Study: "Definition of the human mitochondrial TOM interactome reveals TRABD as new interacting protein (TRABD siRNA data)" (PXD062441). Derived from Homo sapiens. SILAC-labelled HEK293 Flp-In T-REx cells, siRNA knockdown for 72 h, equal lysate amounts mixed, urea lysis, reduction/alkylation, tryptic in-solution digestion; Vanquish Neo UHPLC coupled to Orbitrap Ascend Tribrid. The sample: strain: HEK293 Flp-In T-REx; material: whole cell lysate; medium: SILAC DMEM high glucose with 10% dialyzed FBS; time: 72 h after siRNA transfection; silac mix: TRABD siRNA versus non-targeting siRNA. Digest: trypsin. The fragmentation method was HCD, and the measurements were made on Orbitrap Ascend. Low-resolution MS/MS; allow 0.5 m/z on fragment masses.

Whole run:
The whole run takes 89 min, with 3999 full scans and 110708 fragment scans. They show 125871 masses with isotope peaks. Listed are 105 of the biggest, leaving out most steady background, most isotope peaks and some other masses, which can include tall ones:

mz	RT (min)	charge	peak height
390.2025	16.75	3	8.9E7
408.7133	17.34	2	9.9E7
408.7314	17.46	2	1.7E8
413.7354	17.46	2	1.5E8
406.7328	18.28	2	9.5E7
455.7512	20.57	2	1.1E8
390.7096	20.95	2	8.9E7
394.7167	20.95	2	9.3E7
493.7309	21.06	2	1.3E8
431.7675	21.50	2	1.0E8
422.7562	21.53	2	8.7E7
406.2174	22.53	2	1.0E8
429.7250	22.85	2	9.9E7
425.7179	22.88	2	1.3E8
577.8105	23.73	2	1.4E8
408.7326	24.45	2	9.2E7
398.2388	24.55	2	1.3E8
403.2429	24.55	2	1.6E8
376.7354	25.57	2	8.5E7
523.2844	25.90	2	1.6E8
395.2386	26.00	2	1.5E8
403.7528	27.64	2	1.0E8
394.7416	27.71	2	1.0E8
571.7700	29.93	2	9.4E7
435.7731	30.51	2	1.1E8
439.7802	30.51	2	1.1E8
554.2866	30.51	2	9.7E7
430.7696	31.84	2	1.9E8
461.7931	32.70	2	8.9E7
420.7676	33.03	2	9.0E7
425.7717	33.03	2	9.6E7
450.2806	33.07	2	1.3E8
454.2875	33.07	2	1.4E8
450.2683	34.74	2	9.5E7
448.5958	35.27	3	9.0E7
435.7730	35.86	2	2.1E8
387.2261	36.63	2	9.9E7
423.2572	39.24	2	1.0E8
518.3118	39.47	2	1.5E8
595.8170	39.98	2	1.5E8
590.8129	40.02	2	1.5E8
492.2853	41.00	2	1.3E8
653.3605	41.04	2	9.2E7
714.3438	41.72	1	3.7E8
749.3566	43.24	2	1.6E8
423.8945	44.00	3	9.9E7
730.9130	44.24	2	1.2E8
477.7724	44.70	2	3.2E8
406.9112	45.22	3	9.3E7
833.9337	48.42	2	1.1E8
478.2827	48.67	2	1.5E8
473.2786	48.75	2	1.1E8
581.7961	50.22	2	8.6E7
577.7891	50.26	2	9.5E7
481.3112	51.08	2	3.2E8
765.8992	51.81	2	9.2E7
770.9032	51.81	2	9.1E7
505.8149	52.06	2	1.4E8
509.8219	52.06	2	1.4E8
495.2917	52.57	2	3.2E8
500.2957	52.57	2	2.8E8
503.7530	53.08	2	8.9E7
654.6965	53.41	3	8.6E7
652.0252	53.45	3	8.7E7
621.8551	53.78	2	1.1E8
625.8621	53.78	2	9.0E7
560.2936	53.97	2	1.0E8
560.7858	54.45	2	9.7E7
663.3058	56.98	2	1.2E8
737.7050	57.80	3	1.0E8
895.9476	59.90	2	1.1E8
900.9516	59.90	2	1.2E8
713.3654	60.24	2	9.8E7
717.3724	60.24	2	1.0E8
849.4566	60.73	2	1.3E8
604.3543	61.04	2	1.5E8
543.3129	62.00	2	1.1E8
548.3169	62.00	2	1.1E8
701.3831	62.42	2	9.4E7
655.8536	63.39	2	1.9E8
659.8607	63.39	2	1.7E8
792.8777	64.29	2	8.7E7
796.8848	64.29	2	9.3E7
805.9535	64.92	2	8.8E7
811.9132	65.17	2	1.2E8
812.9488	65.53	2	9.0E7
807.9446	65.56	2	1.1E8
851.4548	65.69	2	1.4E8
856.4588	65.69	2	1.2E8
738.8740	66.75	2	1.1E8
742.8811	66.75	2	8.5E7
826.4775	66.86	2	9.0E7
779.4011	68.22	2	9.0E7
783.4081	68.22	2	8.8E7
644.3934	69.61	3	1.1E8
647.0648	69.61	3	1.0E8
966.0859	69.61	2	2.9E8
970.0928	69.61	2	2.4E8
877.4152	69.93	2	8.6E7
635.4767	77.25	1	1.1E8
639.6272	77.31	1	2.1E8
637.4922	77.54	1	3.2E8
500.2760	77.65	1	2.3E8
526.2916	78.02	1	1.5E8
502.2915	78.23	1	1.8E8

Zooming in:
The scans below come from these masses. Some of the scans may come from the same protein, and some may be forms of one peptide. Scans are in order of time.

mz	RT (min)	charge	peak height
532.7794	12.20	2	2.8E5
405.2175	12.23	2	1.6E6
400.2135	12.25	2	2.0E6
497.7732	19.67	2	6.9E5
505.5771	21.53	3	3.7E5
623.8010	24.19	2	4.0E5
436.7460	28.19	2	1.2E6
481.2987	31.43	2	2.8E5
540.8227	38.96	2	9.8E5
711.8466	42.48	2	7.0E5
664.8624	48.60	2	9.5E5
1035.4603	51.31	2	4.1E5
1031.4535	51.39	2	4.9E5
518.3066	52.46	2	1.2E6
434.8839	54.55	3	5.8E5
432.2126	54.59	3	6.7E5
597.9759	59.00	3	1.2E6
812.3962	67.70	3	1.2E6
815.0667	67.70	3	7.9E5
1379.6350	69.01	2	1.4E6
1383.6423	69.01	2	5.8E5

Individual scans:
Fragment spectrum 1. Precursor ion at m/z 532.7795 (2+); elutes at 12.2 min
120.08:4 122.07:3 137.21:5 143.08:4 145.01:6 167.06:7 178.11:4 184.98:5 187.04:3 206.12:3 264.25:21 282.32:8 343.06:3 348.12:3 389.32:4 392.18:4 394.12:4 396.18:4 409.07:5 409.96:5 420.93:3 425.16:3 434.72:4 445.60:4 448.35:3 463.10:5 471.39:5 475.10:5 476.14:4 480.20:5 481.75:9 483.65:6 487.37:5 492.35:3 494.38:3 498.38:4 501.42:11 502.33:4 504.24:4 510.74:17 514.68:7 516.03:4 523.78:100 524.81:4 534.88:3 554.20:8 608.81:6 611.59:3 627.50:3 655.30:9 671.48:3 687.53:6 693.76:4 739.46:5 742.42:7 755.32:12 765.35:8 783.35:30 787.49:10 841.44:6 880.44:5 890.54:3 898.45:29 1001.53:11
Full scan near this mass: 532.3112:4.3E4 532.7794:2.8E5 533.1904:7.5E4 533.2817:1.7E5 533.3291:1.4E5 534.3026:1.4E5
Match: R[+10.0083]GVAC[+57.0215]TQPR[+10.0083] [0.99]
Source protein: ATP-dependent RNA helicase DHX15 (DHX15, O43143)
Fragment matches:
- 282.32: y2 +PR[+10.0083]
- 742.42: y6
- 841.44: y7 +V
- 898.45: y8 +G
- 554.20: b5
- 655.30: b6 +T
- 783.35: b7 +Q
- 264.25: y2-H2O
- 206.12: b2-H2O
- 765.35: b7-H2O
- 755.32: a7
- 523.78: p-H2O^2+

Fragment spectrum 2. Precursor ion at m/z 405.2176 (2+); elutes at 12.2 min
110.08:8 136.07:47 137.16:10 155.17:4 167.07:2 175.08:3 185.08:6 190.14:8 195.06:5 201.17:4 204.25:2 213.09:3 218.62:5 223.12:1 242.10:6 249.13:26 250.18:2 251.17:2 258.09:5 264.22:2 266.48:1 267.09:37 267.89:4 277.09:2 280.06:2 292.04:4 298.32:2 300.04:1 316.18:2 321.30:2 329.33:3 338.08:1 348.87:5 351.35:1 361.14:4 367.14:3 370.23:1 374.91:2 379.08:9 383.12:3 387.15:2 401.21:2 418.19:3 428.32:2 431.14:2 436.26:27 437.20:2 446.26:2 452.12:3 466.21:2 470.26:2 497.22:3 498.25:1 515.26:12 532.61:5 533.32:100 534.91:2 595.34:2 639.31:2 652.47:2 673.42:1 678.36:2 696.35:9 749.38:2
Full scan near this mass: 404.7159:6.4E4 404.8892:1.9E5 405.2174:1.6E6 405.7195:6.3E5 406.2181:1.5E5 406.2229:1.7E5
Match: IYPGHGR[+10.0083] [0.99]
Source protein: Large ribosomal subunit protein eL24 (RPL24, P83731)
Fragment matches:
- 185.08: y1 +R[+10.0083]
- 242.10: y2 +G
- 379.08: y3 +H
- 436.26: y4 +G
- 218.62: y4^2+
- 533.32: y5 +P
- 267.09: y5^2+
- 696.35: y6 +Y
- 277.09: b2 +IY
- 361.14: y3-H2O
- 418.19: y4-H2O
- 515.26: y5-H2O
- 678.36: y6-H2O
- 249.13: a2
- 110.08: imm H
- 136.07: imm Y
- 437.20: y4 iso1

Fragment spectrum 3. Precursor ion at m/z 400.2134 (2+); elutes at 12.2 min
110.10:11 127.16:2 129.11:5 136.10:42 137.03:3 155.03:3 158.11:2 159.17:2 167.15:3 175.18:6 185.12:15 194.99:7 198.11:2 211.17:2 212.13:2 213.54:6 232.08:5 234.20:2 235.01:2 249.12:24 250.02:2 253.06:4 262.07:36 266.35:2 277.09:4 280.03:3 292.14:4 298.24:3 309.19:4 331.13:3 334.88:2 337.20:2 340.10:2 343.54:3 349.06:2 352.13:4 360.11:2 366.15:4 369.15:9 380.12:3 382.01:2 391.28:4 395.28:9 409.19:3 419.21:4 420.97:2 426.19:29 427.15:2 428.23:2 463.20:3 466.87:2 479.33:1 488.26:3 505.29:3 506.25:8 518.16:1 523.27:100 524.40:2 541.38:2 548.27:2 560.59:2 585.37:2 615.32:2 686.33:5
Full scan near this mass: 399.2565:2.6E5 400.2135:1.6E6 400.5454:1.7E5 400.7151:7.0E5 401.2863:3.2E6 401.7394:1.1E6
Relative to scan 2, the neutral mass is about 10.01 Da lighter. Recurring here: scan 2's b2. Moved by the same mass: that scan's y1 to 175.18, y2 to 232.08, y3 to 369.15, y4 to 426.19, y5 to 523.27.
Match: IYPGHGR [0.99]
Source protein: Large ribosomal subunit protein eL24 (RPL24, P83731)
Fragment matches:
- 175.18: y1 +R
- 232.08: y2 +G
- 369.15: y3 +H
- 426.19: y4 +G
- 523.27: y5 +P
- 262.07: y5^2+
- 686.33: y6 +Y
- 277.09: b2 +IY
- 352.13: y3-NH3
- 409.19: y4-NH3
- 505.29: y5-H2O
- 506.25: y5-NH3
- 249.12: a2
- 110.10: imm H
- 136.10: imm Y
- 427.15: y4 iso1
- 524.40: y5 iso1

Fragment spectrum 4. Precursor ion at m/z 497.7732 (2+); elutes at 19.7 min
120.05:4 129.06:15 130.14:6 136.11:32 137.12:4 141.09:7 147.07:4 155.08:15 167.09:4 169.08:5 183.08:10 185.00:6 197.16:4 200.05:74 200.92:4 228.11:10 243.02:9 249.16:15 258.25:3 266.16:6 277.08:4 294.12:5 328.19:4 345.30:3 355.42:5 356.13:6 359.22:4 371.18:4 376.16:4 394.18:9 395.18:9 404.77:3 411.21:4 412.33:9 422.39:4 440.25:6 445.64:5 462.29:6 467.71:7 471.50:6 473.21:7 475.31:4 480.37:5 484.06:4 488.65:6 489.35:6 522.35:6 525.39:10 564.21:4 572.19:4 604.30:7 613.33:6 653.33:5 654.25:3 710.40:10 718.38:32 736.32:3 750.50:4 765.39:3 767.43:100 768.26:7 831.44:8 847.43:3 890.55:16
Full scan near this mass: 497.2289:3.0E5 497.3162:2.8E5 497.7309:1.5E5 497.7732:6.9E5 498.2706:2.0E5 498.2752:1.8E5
Match: NIGGQIQEK[+8.0142] [0.99]
Source protein: Protein unc-45 homolog A (UNC45A, Q9H3U1)
Fragment matches:
- 155.08: y1 +K[+8.0142]
- 412.33: y3 +QE
- 525.39: y4 +I
- 653.33: y5 +Q
- 710.40: y6 +G
- 767.43: y7 +G
- 228.11: b2 +NI
- 266.16: y2-H2O
- 394.18: y3-H2O
- 395.18: y3-NH3
- 200.05: a2
- 768.26: y7 iso1

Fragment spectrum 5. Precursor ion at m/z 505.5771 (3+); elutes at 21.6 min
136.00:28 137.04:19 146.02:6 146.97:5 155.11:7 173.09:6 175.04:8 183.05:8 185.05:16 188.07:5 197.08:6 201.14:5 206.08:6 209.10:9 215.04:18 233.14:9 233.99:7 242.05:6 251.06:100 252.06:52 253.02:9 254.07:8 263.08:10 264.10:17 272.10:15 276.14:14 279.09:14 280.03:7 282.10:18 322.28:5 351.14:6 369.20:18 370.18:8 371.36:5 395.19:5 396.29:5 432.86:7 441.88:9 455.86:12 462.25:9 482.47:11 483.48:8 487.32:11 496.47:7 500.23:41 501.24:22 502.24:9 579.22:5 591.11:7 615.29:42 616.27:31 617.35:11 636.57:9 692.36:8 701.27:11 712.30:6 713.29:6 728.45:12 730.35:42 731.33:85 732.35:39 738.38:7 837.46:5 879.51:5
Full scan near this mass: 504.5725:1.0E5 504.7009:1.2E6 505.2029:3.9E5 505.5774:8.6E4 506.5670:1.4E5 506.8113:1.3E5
Match: LEDYDK[+8.0142]AETEASK[+8.0142] [0.25]
Source protein: Protein unc-45 homolog A (UNC45A, Q9H3U1), if the peptide is right
Fragment matches:
- 155.11: y1 +K[+8.0142]
- 242.05: y2 +S
- 272.10: y5^2+ +TEA
- 879.51: y8 +K[+8.0142]AE
- 579.22: y10^2+ +YD
- 701.27: y12^2+ +ED
- 215.04: a2
- 136.00: imm Y

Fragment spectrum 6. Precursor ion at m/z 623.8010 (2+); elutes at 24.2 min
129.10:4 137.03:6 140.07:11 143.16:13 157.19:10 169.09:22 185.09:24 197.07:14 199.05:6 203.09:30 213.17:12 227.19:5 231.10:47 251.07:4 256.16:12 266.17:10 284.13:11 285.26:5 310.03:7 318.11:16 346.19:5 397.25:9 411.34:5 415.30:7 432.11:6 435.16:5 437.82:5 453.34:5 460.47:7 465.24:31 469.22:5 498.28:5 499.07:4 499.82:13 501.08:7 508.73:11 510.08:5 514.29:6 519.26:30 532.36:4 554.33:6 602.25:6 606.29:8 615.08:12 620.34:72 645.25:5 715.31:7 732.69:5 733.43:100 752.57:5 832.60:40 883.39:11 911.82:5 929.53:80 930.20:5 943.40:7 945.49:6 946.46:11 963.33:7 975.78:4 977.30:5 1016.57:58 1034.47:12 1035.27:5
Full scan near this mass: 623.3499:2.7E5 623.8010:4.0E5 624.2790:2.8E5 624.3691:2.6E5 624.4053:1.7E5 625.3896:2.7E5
Match: TESPVLTSSC[+57.0215]R[+10.0083] [0.99]
Source protein: Protein unc-45 homolog A (UNC45A, Q9H3U1)
Fragment matches:
- 185.09: y1 +R[+10.0083]
- 432.11: y3 +SC[+57.0215]
- 519.26: y4 +S
- 620.34: y5 +T
- 733.43: y6 +L
- 832.60: y7 +V
- 929.53: y8 +P
- 465.24: y8^2+
- 1016.57: y9 +S
- 508.73: y9^2+
- 231.10: b2 +TE
- 318.11: b3 +S
- 514.29: b5 +PV
- 602.25: y5-H2O
- 715.31: y6-H2O
- 499.82: y9-H2O^2+
- 213.17: b2-H2O
- 397.25: b4-H2O
- 203.09: a2
- 615.08: p-H2O^2+

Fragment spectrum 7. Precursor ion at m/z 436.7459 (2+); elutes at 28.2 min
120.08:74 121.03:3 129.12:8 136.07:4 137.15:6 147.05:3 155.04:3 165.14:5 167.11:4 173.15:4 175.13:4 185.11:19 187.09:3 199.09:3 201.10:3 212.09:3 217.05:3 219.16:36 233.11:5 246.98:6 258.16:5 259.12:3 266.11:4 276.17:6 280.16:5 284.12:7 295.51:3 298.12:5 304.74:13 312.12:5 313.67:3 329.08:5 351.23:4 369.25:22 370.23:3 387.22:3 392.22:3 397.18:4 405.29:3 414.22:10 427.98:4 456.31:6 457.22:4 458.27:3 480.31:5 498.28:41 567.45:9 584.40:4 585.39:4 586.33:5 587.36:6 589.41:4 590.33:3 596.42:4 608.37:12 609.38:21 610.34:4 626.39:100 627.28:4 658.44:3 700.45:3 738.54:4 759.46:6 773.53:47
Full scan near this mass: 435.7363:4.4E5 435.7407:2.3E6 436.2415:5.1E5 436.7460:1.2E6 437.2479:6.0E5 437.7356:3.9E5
Match: VFQEALR[+10.0083] [0.99]
Source protein: Protein unc-45 homolog A (UNC45A, Q9H3U1)
Fragment matches:
- 185.11: y1 +R[+10.0083]
- 298.12: y2 +L
- 369.25: y3 +A
- 498.28: y4 +E
- 626.39: y5 +Q
- 773.53: y6 +F
- 167.11: y1-H2O
- 280.16: y2-H2O
- 351.23: y3-H2O
- 480.31: y4-H2O
- 608.37: y5-H2O
- 609.38: y5-NH3
- 304.74: y5-H2O^2+
- 219.16: a2
- 120.08: imm F
- 370.23: y3 iso1
- 610.34: y5-NH3 iso1
- 627.28: y5 iso1

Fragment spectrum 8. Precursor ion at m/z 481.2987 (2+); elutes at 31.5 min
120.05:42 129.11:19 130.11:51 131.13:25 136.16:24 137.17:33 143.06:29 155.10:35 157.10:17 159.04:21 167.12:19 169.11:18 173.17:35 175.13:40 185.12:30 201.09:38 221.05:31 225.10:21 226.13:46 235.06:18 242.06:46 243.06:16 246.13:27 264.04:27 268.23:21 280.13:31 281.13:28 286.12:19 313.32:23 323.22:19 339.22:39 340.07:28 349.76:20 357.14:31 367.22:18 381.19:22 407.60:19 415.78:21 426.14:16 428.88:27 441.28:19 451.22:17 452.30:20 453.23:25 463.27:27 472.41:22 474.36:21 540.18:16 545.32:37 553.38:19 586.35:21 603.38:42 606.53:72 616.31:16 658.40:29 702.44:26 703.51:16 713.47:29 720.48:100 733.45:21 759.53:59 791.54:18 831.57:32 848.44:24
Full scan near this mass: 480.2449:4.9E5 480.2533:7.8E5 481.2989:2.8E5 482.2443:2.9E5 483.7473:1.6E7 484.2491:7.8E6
Match: IQNPQILK[+8.0142] [0.99]
Source protein: Lipopolysaccharide-responsive and beige-like anchor protein (LRBA, P50851)
Fragment matches:
- 155.10: y1 +K[+8.0142]
- 268.23: y2 +L
- 381.19: y3 +I
- 606.53: y5 +PQ
- 720.48: y6 +N
- 848.44: y7 +Q
- 242.06: b2 +IQ
- 453.23: b4 +NP
- 137.17: y1-H2O
- 225.10: b2-NH3
- 339.22: b3-NH3
- 472.41: p-H2O^2+

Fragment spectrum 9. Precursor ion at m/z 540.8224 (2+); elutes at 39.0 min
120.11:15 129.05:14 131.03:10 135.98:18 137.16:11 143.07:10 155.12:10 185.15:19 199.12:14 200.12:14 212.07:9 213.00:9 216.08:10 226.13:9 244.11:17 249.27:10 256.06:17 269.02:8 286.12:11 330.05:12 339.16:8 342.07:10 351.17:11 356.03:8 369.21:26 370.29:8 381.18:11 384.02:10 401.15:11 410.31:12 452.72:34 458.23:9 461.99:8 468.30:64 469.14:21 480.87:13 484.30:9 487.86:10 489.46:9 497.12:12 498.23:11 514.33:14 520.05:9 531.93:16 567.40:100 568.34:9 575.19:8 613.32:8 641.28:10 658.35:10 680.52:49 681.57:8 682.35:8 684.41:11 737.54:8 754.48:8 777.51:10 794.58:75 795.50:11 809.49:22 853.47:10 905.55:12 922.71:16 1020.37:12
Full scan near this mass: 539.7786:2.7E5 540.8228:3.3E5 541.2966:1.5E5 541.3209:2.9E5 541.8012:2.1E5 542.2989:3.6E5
Match: ASQNLVVLAR[+10.0083] [0.99]
Source protein: Protein unc-45 homolog A (UNC45A, Q9H3U1)
Fragment matches:
- 185.15: y1 +R[+10.0083]
- 256.06: y2 +A
- 369.21: y3 +L
- 468.30: y4 +V
- 567.40: y5 +V
- 680.52: y6 +L
- 794.58: y7 +N
- 922.71: y8 +Q
- 461.99: y8^2+
- 401.15: b4
- 514.33: b5 +L
- 613.32: b6 +V
- 777.51: y7-NH3
- 905.55: y8-NH3
- 131.03: a2
- 531.93: p-H2O^2+
- 370.29: y3 iso1
- 469.14: y4 iso1
- 568.34: y5 iso1
- 681.57: y6 iso1
- 795.50: y7 iso1

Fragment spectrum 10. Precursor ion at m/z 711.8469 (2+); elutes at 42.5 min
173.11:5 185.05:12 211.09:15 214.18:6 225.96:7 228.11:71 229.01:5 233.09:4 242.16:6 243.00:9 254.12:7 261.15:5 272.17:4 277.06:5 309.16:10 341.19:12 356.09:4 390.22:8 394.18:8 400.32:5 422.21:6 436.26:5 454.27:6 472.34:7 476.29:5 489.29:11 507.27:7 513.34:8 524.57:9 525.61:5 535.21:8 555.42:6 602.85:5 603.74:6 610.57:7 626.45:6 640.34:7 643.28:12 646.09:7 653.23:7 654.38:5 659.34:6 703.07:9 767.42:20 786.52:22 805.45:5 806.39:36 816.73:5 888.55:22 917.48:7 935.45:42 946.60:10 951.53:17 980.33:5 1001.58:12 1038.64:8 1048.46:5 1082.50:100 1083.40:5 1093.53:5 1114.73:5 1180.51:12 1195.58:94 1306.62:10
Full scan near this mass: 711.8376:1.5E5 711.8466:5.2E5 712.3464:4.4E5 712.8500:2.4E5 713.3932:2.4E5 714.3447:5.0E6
Match: VQIFEYNENTR[+10.0083] [0.99]
Source protein: Nucleoporin SEH1 (SEH1L, Q96EE3)
Fragment matches:
- 185.05: y1 +R[+10.0083]
- 400.32: y3 +NT
- 643.28: y5 +NE
- 806.39: y6 +Y
- 935.45: y7 +E
- 1082.50: y8 +F
- 1195.58: y9 +I
- 228.11: b2 +VQ
- 341.19: b3 +I
- 917.48: y7-H2O
- 1306.62: y10-NH3
- 211.09: b2-NH3
- 703.07: p-H2O^2+
- 1083.40: y8 iso1

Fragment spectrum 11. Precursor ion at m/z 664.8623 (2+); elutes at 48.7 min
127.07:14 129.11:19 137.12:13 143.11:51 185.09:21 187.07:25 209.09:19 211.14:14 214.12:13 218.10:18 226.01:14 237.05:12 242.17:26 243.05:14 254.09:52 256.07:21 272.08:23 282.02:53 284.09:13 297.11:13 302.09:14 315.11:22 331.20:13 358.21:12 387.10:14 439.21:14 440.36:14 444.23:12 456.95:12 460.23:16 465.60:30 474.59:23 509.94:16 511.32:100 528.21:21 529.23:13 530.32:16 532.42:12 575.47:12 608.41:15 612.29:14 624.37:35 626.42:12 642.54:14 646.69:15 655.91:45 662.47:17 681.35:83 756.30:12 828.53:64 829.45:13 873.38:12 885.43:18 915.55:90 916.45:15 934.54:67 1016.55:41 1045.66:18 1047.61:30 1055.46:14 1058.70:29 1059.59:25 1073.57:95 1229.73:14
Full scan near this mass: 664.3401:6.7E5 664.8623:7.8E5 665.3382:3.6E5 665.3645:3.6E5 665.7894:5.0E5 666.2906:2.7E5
Match: VGVGTSFGLPQTR[+10.0083] [0.99]
Source protein: Lipopolysaccharide-responsive and beige-like anchor protein (LRBA, P50851)
Fragment matches:
- 185.09: y1 +R[+10.0083]
- 511.32: y4 +PQT
- 624.37: y5 +L
- 681.35: y6 +G
- 828.53: y7 +F
- 915.55: y8 +S
- 1016.55: y9 +T
- 1073.57: y10 +G
- 1229.73: y12 +GV
- 256.07: b3 +VGV
- 129.11: a2
- 655.91: p-H2O^2+
- 829.45: y7 iso1
- 916.45: y8 iso1

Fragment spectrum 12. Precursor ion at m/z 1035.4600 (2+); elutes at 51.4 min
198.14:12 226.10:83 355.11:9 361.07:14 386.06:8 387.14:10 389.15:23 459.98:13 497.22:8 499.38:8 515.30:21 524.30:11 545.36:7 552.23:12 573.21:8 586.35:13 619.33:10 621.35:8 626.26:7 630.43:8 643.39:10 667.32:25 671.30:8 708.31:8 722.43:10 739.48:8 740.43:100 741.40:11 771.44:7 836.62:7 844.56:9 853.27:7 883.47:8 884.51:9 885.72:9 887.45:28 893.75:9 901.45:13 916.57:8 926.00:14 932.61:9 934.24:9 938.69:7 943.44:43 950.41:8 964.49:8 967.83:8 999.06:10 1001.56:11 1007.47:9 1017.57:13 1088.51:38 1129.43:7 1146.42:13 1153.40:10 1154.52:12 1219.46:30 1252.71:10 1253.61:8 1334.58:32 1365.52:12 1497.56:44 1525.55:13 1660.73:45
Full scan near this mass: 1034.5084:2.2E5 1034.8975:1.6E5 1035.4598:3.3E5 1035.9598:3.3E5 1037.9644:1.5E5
Match: IAPQYYDMSNFPQC[+57.0215]EAK[+8.0142] [0.99]
Source protein: ATP-dependent RNA helicase DHX15 (DHX15, O43143)
Fragment matches:
- 226.10: y2 +AK[+8.0142]
- 355.11: y3 +E
- 515.30: y4 +C[+57.0215]
- 643.39: y5 +Q
- 740.43: y6 +P
- 887.45: y7 +F
- 1001.56: y8 +N
- 1088.51: y9 +S
- 1219.46: y10 +M
- 1334.58: y11 +D
- 1497.56: y12 +Y
- 1660.73: y13 +Y
- 943.44: y15^2+ +PQ
- 573.21: b5
- 497.22: y4-H2O
- 626.26: y5-NH3
- 722.43: y6-H2O
- 964.49: b8-H2O
- 545.36: a5
- 708.31: a6
- 741.40: y6 iso1

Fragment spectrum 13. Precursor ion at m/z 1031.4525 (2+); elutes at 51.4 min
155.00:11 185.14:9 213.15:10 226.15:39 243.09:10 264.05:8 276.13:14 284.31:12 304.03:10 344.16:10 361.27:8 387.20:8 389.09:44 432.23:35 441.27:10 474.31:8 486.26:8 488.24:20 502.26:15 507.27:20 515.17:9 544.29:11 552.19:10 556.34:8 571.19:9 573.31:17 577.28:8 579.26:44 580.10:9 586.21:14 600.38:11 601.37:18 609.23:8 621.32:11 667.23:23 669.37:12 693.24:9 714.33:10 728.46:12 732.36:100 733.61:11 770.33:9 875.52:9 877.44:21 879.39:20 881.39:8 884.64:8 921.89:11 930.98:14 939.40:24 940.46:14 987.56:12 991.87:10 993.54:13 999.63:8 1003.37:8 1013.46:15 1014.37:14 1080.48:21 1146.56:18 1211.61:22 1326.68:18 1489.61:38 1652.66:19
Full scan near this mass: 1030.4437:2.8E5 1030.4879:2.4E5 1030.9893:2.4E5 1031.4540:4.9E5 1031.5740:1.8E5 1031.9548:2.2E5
Compared with scan 12, the neutral mass is about 8.01 Da lighter. Recurring here: that scan's b5. Moved by the same mass: scan 12's y4 to 507.27, y6 to 732.36, y7 to 879.39, y8 to 993.54, y9 to 1080.48.
Match: IAPQYYDMSNFPQC[+57.0215]EAK [0.99]
Source protein: ATP-dependent RNA helicase DHX15 (DHX15, O43143)
Fragment matches:
- 507.27: y4
- 732.36: y6 +PQ
- 879.39: y7 +F
- 993.54: y8 +N
- 1080.48: y9 +S
- 1211.61: y10 +M
- 1326.68: y11 +D
- 1489.61: y12 +Y
- 1652.66: y13 +Y
- 939.40: y15^2+ +PQ
- 185.14: b2 +IA
- 573.31: b5 +PQY
- 714.33: y6-H2O
- 488.24: y8-H2O^2+
- 264.05: b3-H2O
- 556.34: b5-NH3

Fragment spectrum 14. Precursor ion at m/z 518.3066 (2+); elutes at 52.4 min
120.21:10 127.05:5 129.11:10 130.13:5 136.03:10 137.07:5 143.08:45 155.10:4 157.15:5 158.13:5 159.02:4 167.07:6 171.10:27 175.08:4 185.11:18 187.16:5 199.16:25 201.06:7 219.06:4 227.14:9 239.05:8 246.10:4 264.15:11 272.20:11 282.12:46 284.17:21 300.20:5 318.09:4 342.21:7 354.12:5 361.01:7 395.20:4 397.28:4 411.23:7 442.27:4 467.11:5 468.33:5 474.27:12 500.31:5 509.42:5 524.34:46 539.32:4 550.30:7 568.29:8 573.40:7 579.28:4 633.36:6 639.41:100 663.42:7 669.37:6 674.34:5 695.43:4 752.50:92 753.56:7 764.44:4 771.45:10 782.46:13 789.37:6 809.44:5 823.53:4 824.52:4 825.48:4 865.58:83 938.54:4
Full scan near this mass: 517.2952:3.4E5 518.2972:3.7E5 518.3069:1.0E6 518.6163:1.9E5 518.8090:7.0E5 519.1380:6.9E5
Match: AVLLDLEPR[+10.0083] [0.99]
Source protein: Tubulin gamma-2 chain (TUBG2, Q9NRH3) (or a close relative)
Fragment matches:
- 185.11: y1 +R[+10.0083]
- 282.12: y2 +P
- 411.23: y3 +E
- 524.34: y4 +L
- 639.41: y5 +D
- 752.50: y6 +L
- 865.58: y7 +L
- 171.10: b2 +AV
- 284.17: b3 +L
- 397.28: b4 +L
- 167.07: y1-H2O
- 264.15: y2-H2O
- 143.08: a2
- 823.53: a8
- 753.56: y6 iso1

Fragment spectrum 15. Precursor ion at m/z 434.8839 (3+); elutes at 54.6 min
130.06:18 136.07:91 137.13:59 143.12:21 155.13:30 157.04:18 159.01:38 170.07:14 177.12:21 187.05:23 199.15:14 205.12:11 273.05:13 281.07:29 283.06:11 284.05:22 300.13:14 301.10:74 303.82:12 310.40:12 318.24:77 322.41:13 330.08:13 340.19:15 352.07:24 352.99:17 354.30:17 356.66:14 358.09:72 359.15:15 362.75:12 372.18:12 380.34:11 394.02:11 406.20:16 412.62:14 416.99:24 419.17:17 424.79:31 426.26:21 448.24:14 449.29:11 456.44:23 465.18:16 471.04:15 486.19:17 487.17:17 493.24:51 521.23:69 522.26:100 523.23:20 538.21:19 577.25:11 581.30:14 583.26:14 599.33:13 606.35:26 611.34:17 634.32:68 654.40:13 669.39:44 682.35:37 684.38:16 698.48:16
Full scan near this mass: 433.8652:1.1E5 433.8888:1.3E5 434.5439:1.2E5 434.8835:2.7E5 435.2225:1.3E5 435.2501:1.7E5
Match: YHGYIFGFYK[+8.0142] [0.99]
Source protein: Beta-hexosaminidase subunit beta (HEXB, P07686)
Fragment matches:
- 155.13: y1 +K[+8.0142]
- 318.24: y2 +Y
- 465.18: y3 +F
- 522.26: y4 +G
- 669.39: y5 +F
- 301.10: b2 +YH
- 358.09: b3 +G
- 521.23: b4 +Y
- 634.32: b5 +I
- 493.24: b8^2+ +FGF
- 448.24: y3-NH3
- 340.19: b3-H2O
- 136.07: imm Y
- 359.15: b3 iso1
- 523.23: y4 iso1

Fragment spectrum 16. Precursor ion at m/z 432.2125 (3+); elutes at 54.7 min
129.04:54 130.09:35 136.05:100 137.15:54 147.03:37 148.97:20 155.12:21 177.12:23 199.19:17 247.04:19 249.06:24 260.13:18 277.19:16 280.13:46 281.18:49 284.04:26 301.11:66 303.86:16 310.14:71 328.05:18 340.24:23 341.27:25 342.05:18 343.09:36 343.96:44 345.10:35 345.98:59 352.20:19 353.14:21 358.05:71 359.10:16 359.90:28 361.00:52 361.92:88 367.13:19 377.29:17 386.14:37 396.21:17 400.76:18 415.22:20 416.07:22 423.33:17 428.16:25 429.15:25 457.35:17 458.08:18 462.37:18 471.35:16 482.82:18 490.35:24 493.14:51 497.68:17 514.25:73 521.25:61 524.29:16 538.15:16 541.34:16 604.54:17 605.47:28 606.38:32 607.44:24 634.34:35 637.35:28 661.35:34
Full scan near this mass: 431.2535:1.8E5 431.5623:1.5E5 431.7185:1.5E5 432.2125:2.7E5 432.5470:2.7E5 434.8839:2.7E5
Compared with scan 15, the neutral mass is about 8.01 Da lighter. The peaks in common include that scan's b2, b3, b4, b5 and b8^2+. Moved by the same mass: that scan's y1 to 147.03, y2 to 310.14, y3 to 457.35, y4 to 514.25, y5 to 661.35.
Match: YHGYIFGFYK [0.99]
Source protein: Beta-hexosaminidase subunit beta (HEXB, P07686)
Fragment matches:
- 147.03: y1 +K
- 310.14: y2 +Y
- 457.35: y3 +F
- 514.25: y4 +G
- 661.35: y5 +F
- 497.68: y8^2+ +GYI
- 301.11: b2 +YH
- 358.05: b3 +G
- 521.25: b4 +Y
- 634.34: b5 +I
- 493.14: b8^2+ +FGF
- 129.04: y1-H2O
- 136.05: imm Y
- 359.10: b3 iso1

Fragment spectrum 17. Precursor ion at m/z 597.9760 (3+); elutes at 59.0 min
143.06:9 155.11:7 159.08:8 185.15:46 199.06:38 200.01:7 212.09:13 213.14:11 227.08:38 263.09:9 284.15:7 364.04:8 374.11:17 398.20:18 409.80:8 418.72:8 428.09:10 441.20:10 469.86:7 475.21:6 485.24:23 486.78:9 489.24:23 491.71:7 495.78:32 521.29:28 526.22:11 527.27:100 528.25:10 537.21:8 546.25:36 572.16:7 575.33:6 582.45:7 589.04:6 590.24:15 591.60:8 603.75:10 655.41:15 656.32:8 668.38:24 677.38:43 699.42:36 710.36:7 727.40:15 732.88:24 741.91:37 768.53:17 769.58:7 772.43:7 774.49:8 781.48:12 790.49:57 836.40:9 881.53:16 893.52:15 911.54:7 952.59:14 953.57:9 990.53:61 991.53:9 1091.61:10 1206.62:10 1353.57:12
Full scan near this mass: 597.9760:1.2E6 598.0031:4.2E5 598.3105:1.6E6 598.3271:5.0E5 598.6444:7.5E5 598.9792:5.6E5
Match: VLPEFDTPGHTLSWGK[+8.0142] [0.99]
Source protein: Beta-hexosaminidase subunit beta (HEXB, P07686)
Fragment matches:
- 155.11: y1 +K[+8.0142]
- 212.09: y2 +G
- 398.20: y3 +W
- 485.24: y4 +S
- 699.42: y6 +TL
- 836.40: y7 +H
- 418.72: y7^2+
- 893.52: y8 +G
- 990.53: y9 +P
- 495.78: y9^2+
- 1091.61: y10 +T
- 546.25: y10^2+
- 1206.62: y11 +D
- 603.75: y11^2+
- 1353.57: y12 +F
- 677.38: y12^2+
- 741.91: y13^2+ +E
- 790.49: y14^2+ +P
- 527.27: y14^3+
- 486.78: y9-H2O^2+
- 537.21: y10-H2O^2+
- 668.38: y12-H2O^2+
- 732.88: y13-H2O^2+
- 781.48: y14-H2O^2+
- 441.20: b8-H2O^2+
- 469.86: b9-H2O^2+
- 589.04: b11-H2O^2+
- 185.15: a2
- 774.49: a7
- 159.08: imm W
- 991.53: y9 iso1

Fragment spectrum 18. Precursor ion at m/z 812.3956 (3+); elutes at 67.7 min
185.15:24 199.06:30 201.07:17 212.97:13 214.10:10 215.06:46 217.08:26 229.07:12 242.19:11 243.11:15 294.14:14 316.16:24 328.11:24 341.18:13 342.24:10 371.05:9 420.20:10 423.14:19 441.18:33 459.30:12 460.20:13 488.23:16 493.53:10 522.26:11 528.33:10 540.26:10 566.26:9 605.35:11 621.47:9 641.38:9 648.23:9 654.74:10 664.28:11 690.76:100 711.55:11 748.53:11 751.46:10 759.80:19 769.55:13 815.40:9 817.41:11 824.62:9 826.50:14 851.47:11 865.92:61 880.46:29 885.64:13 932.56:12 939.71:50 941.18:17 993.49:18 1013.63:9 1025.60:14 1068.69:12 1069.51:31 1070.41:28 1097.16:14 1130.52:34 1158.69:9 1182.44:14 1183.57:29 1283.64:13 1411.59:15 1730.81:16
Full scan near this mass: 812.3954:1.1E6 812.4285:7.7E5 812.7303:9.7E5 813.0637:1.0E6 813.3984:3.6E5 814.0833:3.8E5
Match: EISEVFPDQFIHLGGDEVEFK [0.99]
Source protein: Beta-hexosaminidase subunit beta (HEXB, P07686)
Fragment matches:
- 294.14: y2 +FK
- 423.14: y3 +E
- 522.26: y4 +V
- 880.46: y8
- 993.49: y9 +L
- 1130.52: y10 +H
- 566.26: y10^2+
- 759.80: y13^2+ +QFI
- 817.41: y14^2+ +D
- 1730.81: y15 +P
- 865.92: y15^2+
- 939.71: y16^2+ +F
- 1097.16: y19^2+ +SEV
- 243.11: b2 +EI
- 540.26: b5-H2O
- 826.50: b15-H2O^2+
- 215.06: a2
- 441.18: b4-H2O or y8^2+
- 459.30: b4 or b8^2+
- 769.55: b13-H2O^2+ or y20^3+

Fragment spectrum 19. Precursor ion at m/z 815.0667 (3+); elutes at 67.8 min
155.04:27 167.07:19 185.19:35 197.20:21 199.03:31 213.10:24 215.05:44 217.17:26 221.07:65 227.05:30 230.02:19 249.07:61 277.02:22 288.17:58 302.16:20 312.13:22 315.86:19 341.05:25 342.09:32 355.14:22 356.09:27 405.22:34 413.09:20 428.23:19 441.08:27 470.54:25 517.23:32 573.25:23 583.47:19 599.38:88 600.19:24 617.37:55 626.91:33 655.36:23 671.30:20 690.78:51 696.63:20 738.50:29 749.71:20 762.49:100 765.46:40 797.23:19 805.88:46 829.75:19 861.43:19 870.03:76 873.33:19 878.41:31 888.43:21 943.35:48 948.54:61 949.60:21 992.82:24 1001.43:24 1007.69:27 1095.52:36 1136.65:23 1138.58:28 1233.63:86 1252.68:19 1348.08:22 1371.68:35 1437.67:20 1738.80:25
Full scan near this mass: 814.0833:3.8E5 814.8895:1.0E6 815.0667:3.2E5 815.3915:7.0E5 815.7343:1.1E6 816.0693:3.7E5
Relative to scan 18, the neutral mass is about 8.01 Da heavier. Shifted by that mass: scan 18's y2 to 302.16, y8 to 888.43, y9 to 1001.43, y10 to 1138.58, y15 to 1738.80.
Match: EISEVFPDQFIHLGGDEVEFK[+8.0142] [0.90]
Source protein: Beta-hexosaminidase subunit beta (HEXB, P07686)
Fragment matches:
- 155.04: y1 +K[+8.0142]
- 302.16: y2 +F
- 888.43: y8
- 1001.43: y9 +L
- 1138.58: y10 +H
- 1738.80: y15
- 870.03: y15^2+
- 943.35: y16^2+ +F
- 992.82: y17^2+ +V
- 413.09: y3-H2O
- 312.13: b3-H2O
- 441.08: b4-H2O
- 948.54: b17-H2O^2+
- 215.05: a2

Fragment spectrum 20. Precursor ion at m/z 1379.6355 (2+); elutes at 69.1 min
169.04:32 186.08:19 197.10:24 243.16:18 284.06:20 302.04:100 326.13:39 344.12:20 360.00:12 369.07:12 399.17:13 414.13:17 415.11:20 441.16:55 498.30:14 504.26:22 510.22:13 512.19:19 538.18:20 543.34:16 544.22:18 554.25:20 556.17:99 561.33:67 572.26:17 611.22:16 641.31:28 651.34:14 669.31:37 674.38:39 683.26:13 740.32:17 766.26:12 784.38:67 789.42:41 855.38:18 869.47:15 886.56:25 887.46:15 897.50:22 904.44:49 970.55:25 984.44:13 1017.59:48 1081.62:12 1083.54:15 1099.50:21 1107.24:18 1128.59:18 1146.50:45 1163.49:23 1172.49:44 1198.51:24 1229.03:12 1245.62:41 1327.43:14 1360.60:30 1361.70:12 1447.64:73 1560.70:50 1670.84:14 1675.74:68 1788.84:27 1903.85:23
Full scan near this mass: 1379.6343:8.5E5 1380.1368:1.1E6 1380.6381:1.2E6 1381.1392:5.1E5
Match: DGELPVEDDIDLSDVELDDLGKDEL [0.99]
Source protein: Protein disulfide-isomerase A6 (PDIA6, Q15084)
Fragment matches:
- 504.26: y4
- 561.33: y5 +G
- 674.38: y6 +L
- 789.42: y7 +D
- 904.44: y8 +D
- 1017.59: y9 +L
- 1146.50: y10 +E
- 1245.62: y11 +V
- 1360.60: y12 +D
- 1447.64: y13 +S
- 1560.70: y14 +L
- 1675.74: y15 +D
- 1788.84: y16 +I
- 1903.85: y17 +D
- 1172.49: y21^2+
- 1229.03: y22^2+ +L
- 302.04: b3 +DGE
- 415.11: b4 +L
- 512.19: b5 +P
- 611.22: b6 +V
- 740.32: b7 +E
- 855.38: b8 +D
- 970.55: b9 +D
- 1083.54: b10 +I
- 1198.51: b11 +D
- 243.16: y2-H2O
- 543.34: y5-H2O
- 544.22: y5-NH3
- 1128.59: y10-H2O
- 1163.49: y21-H2O^2+
- 284.06: b3-H2O
- 1361.70: y12 iso1

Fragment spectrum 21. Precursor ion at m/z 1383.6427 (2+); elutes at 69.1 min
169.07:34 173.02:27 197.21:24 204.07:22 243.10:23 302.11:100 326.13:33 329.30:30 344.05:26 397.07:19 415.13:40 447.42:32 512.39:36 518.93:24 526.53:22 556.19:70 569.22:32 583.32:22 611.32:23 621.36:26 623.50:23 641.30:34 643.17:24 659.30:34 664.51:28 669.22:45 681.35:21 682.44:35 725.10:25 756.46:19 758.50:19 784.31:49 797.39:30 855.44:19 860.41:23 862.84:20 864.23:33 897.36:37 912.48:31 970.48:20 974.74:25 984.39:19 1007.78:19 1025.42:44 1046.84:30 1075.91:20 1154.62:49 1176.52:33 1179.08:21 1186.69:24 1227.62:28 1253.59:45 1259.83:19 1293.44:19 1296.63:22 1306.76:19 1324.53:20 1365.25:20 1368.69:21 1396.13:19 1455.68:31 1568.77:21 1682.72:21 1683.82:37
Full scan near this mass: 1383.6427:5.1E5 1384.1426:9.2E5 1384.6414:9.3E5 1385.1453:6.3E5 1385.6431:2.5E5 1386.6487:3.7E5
Relative to scan 20, this peptide measures about 8.01 Da heavier. Shared peaks include that scan's b3, b4, b6, b8 and b9. Moved by the same mass: that scan's y4 to 512.39, y5 to 569.22, y6 to 682.44, y7 to 797.39, y8 to 912.48.
Match: DGELPVEDDIDLSDVELDDLGK[+8.0142]DEL [0.99]
Source protein: Protein disulfide-isomerase A6 (PDIA6, Q15084)
Fragment matches:
- 512.39: y4
- 569.22: y5 +G
- 682.44: y6 +L
- 797.39: y7 +D
- 912.48: y8 +D
- 1025.42: y9 +L
- 1154.62: y10 +E
- 1253.59: y11 +V
- 1368.69: y12 +D
- 1455.68: y13 +S
- 1568.77: y14 +L
- 1683.82: y15 +D
- 1176.52: y21^2+
- 173.02: b2 +DG
- 302.11: b3 +E
- 415.13: b4 +L
- 611.32: b6 +PV
- 855.44: b8 +ED
- 970.48: b9 +D
- 243.10: y2-H2O
- 397.07: b4-H2O
- 583.32: a6

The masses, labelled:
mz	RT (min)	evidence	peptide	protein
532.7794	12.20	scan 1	R[+10.0083]GVAC[+57.0215]TQPR[+10.0083]	DHX15
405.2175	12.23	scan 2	IYPGHGR[+10.0083]	RPL24
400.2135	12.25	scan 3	IYPGHGR	RPL24
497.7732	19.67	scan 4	NIGGQIQEK[+8.0142]	UNC45A
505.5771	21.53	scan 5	LEDYDK[+8.0142]AETEASK[+8.0142] (only a guess)	UNC45A, if the peptide is right
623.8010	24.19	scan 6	TESPVLTSSC[+57.0215]R[+10.0083]	UNC45A
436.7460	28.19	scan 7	VFQEALR[+10.0083]	UNC45A
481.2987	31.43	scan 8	IQNPQILK[+8.0142]	LRBA
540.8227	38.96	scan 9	ASQNLVVLAR[+10.0083]	UNC45A
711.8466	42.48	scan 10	VQIFEYNENTR[+10.0083]	SEH1L
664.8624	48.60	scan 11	VGVGTSFGLPQTR[+10.0083]	LRBA
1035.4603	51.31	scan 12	IAPQYYDMSNFPQC[+57.0215]EAK[+8.0142]	DHX15
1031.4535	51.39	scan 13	IAPQYYDMSNFPQC[+57.0215]EAK	DHX15
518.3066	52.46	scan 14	AVLLDLEPR[+10.0083]	TUBG2 (or a close relative)
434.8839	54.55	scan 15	YHGYIFGFYK[+8.0142]	HEXB
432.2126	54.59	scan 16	YHGYIFGFYK	HEXB
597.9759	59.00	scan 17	VLPEFDTPGHTLSWGK[+8.0142]	HEXB
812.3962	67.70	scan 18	EISEVFPDQFIHLGGDEVEFK	HEXB
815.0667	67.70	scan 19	EISEVFPDQFIHLGGDEVEFK[+8.0142]	HEXB
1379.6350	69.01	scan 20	DGELPVEDDIDLSDVELDDLGKDEL	PDIA6
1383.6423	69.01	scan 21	DGELPVEDDIDLSDVELDDLGK[+8.0142]DEL	PDIA6

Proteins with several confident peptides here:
- Scans 1, 12 and 13: 2 peptides of ATP-dependent RNA helicase DHX15 (DHX15, O43143). These scans cover residues 186-194 and 761-777 of its 795 residues.
- Scans 4, 6, 7 and 9: 4 peptides of Protein unc-45 homolog A (UNC45A, Q9H3U1). These scans cover residues 127-142, 174-183 and 654-664 of its 944 residues. Scan 5 may belong here too.
- Scans 8 and 11: 2 peptides of Lipopolysaccharide-responsive and beige-like anchor protein (LRBA, P50851). These scans cover residues 813-820 and 2183-2195 of its 2863 residues.
- Scans 15, 16, 17, 18 and 19: 3 peptides of Beta-hexosaminidase subunit beta (HEXB, P07686). These scans cover residues 101-110, 285-300 and 339-359 of its 556 residues.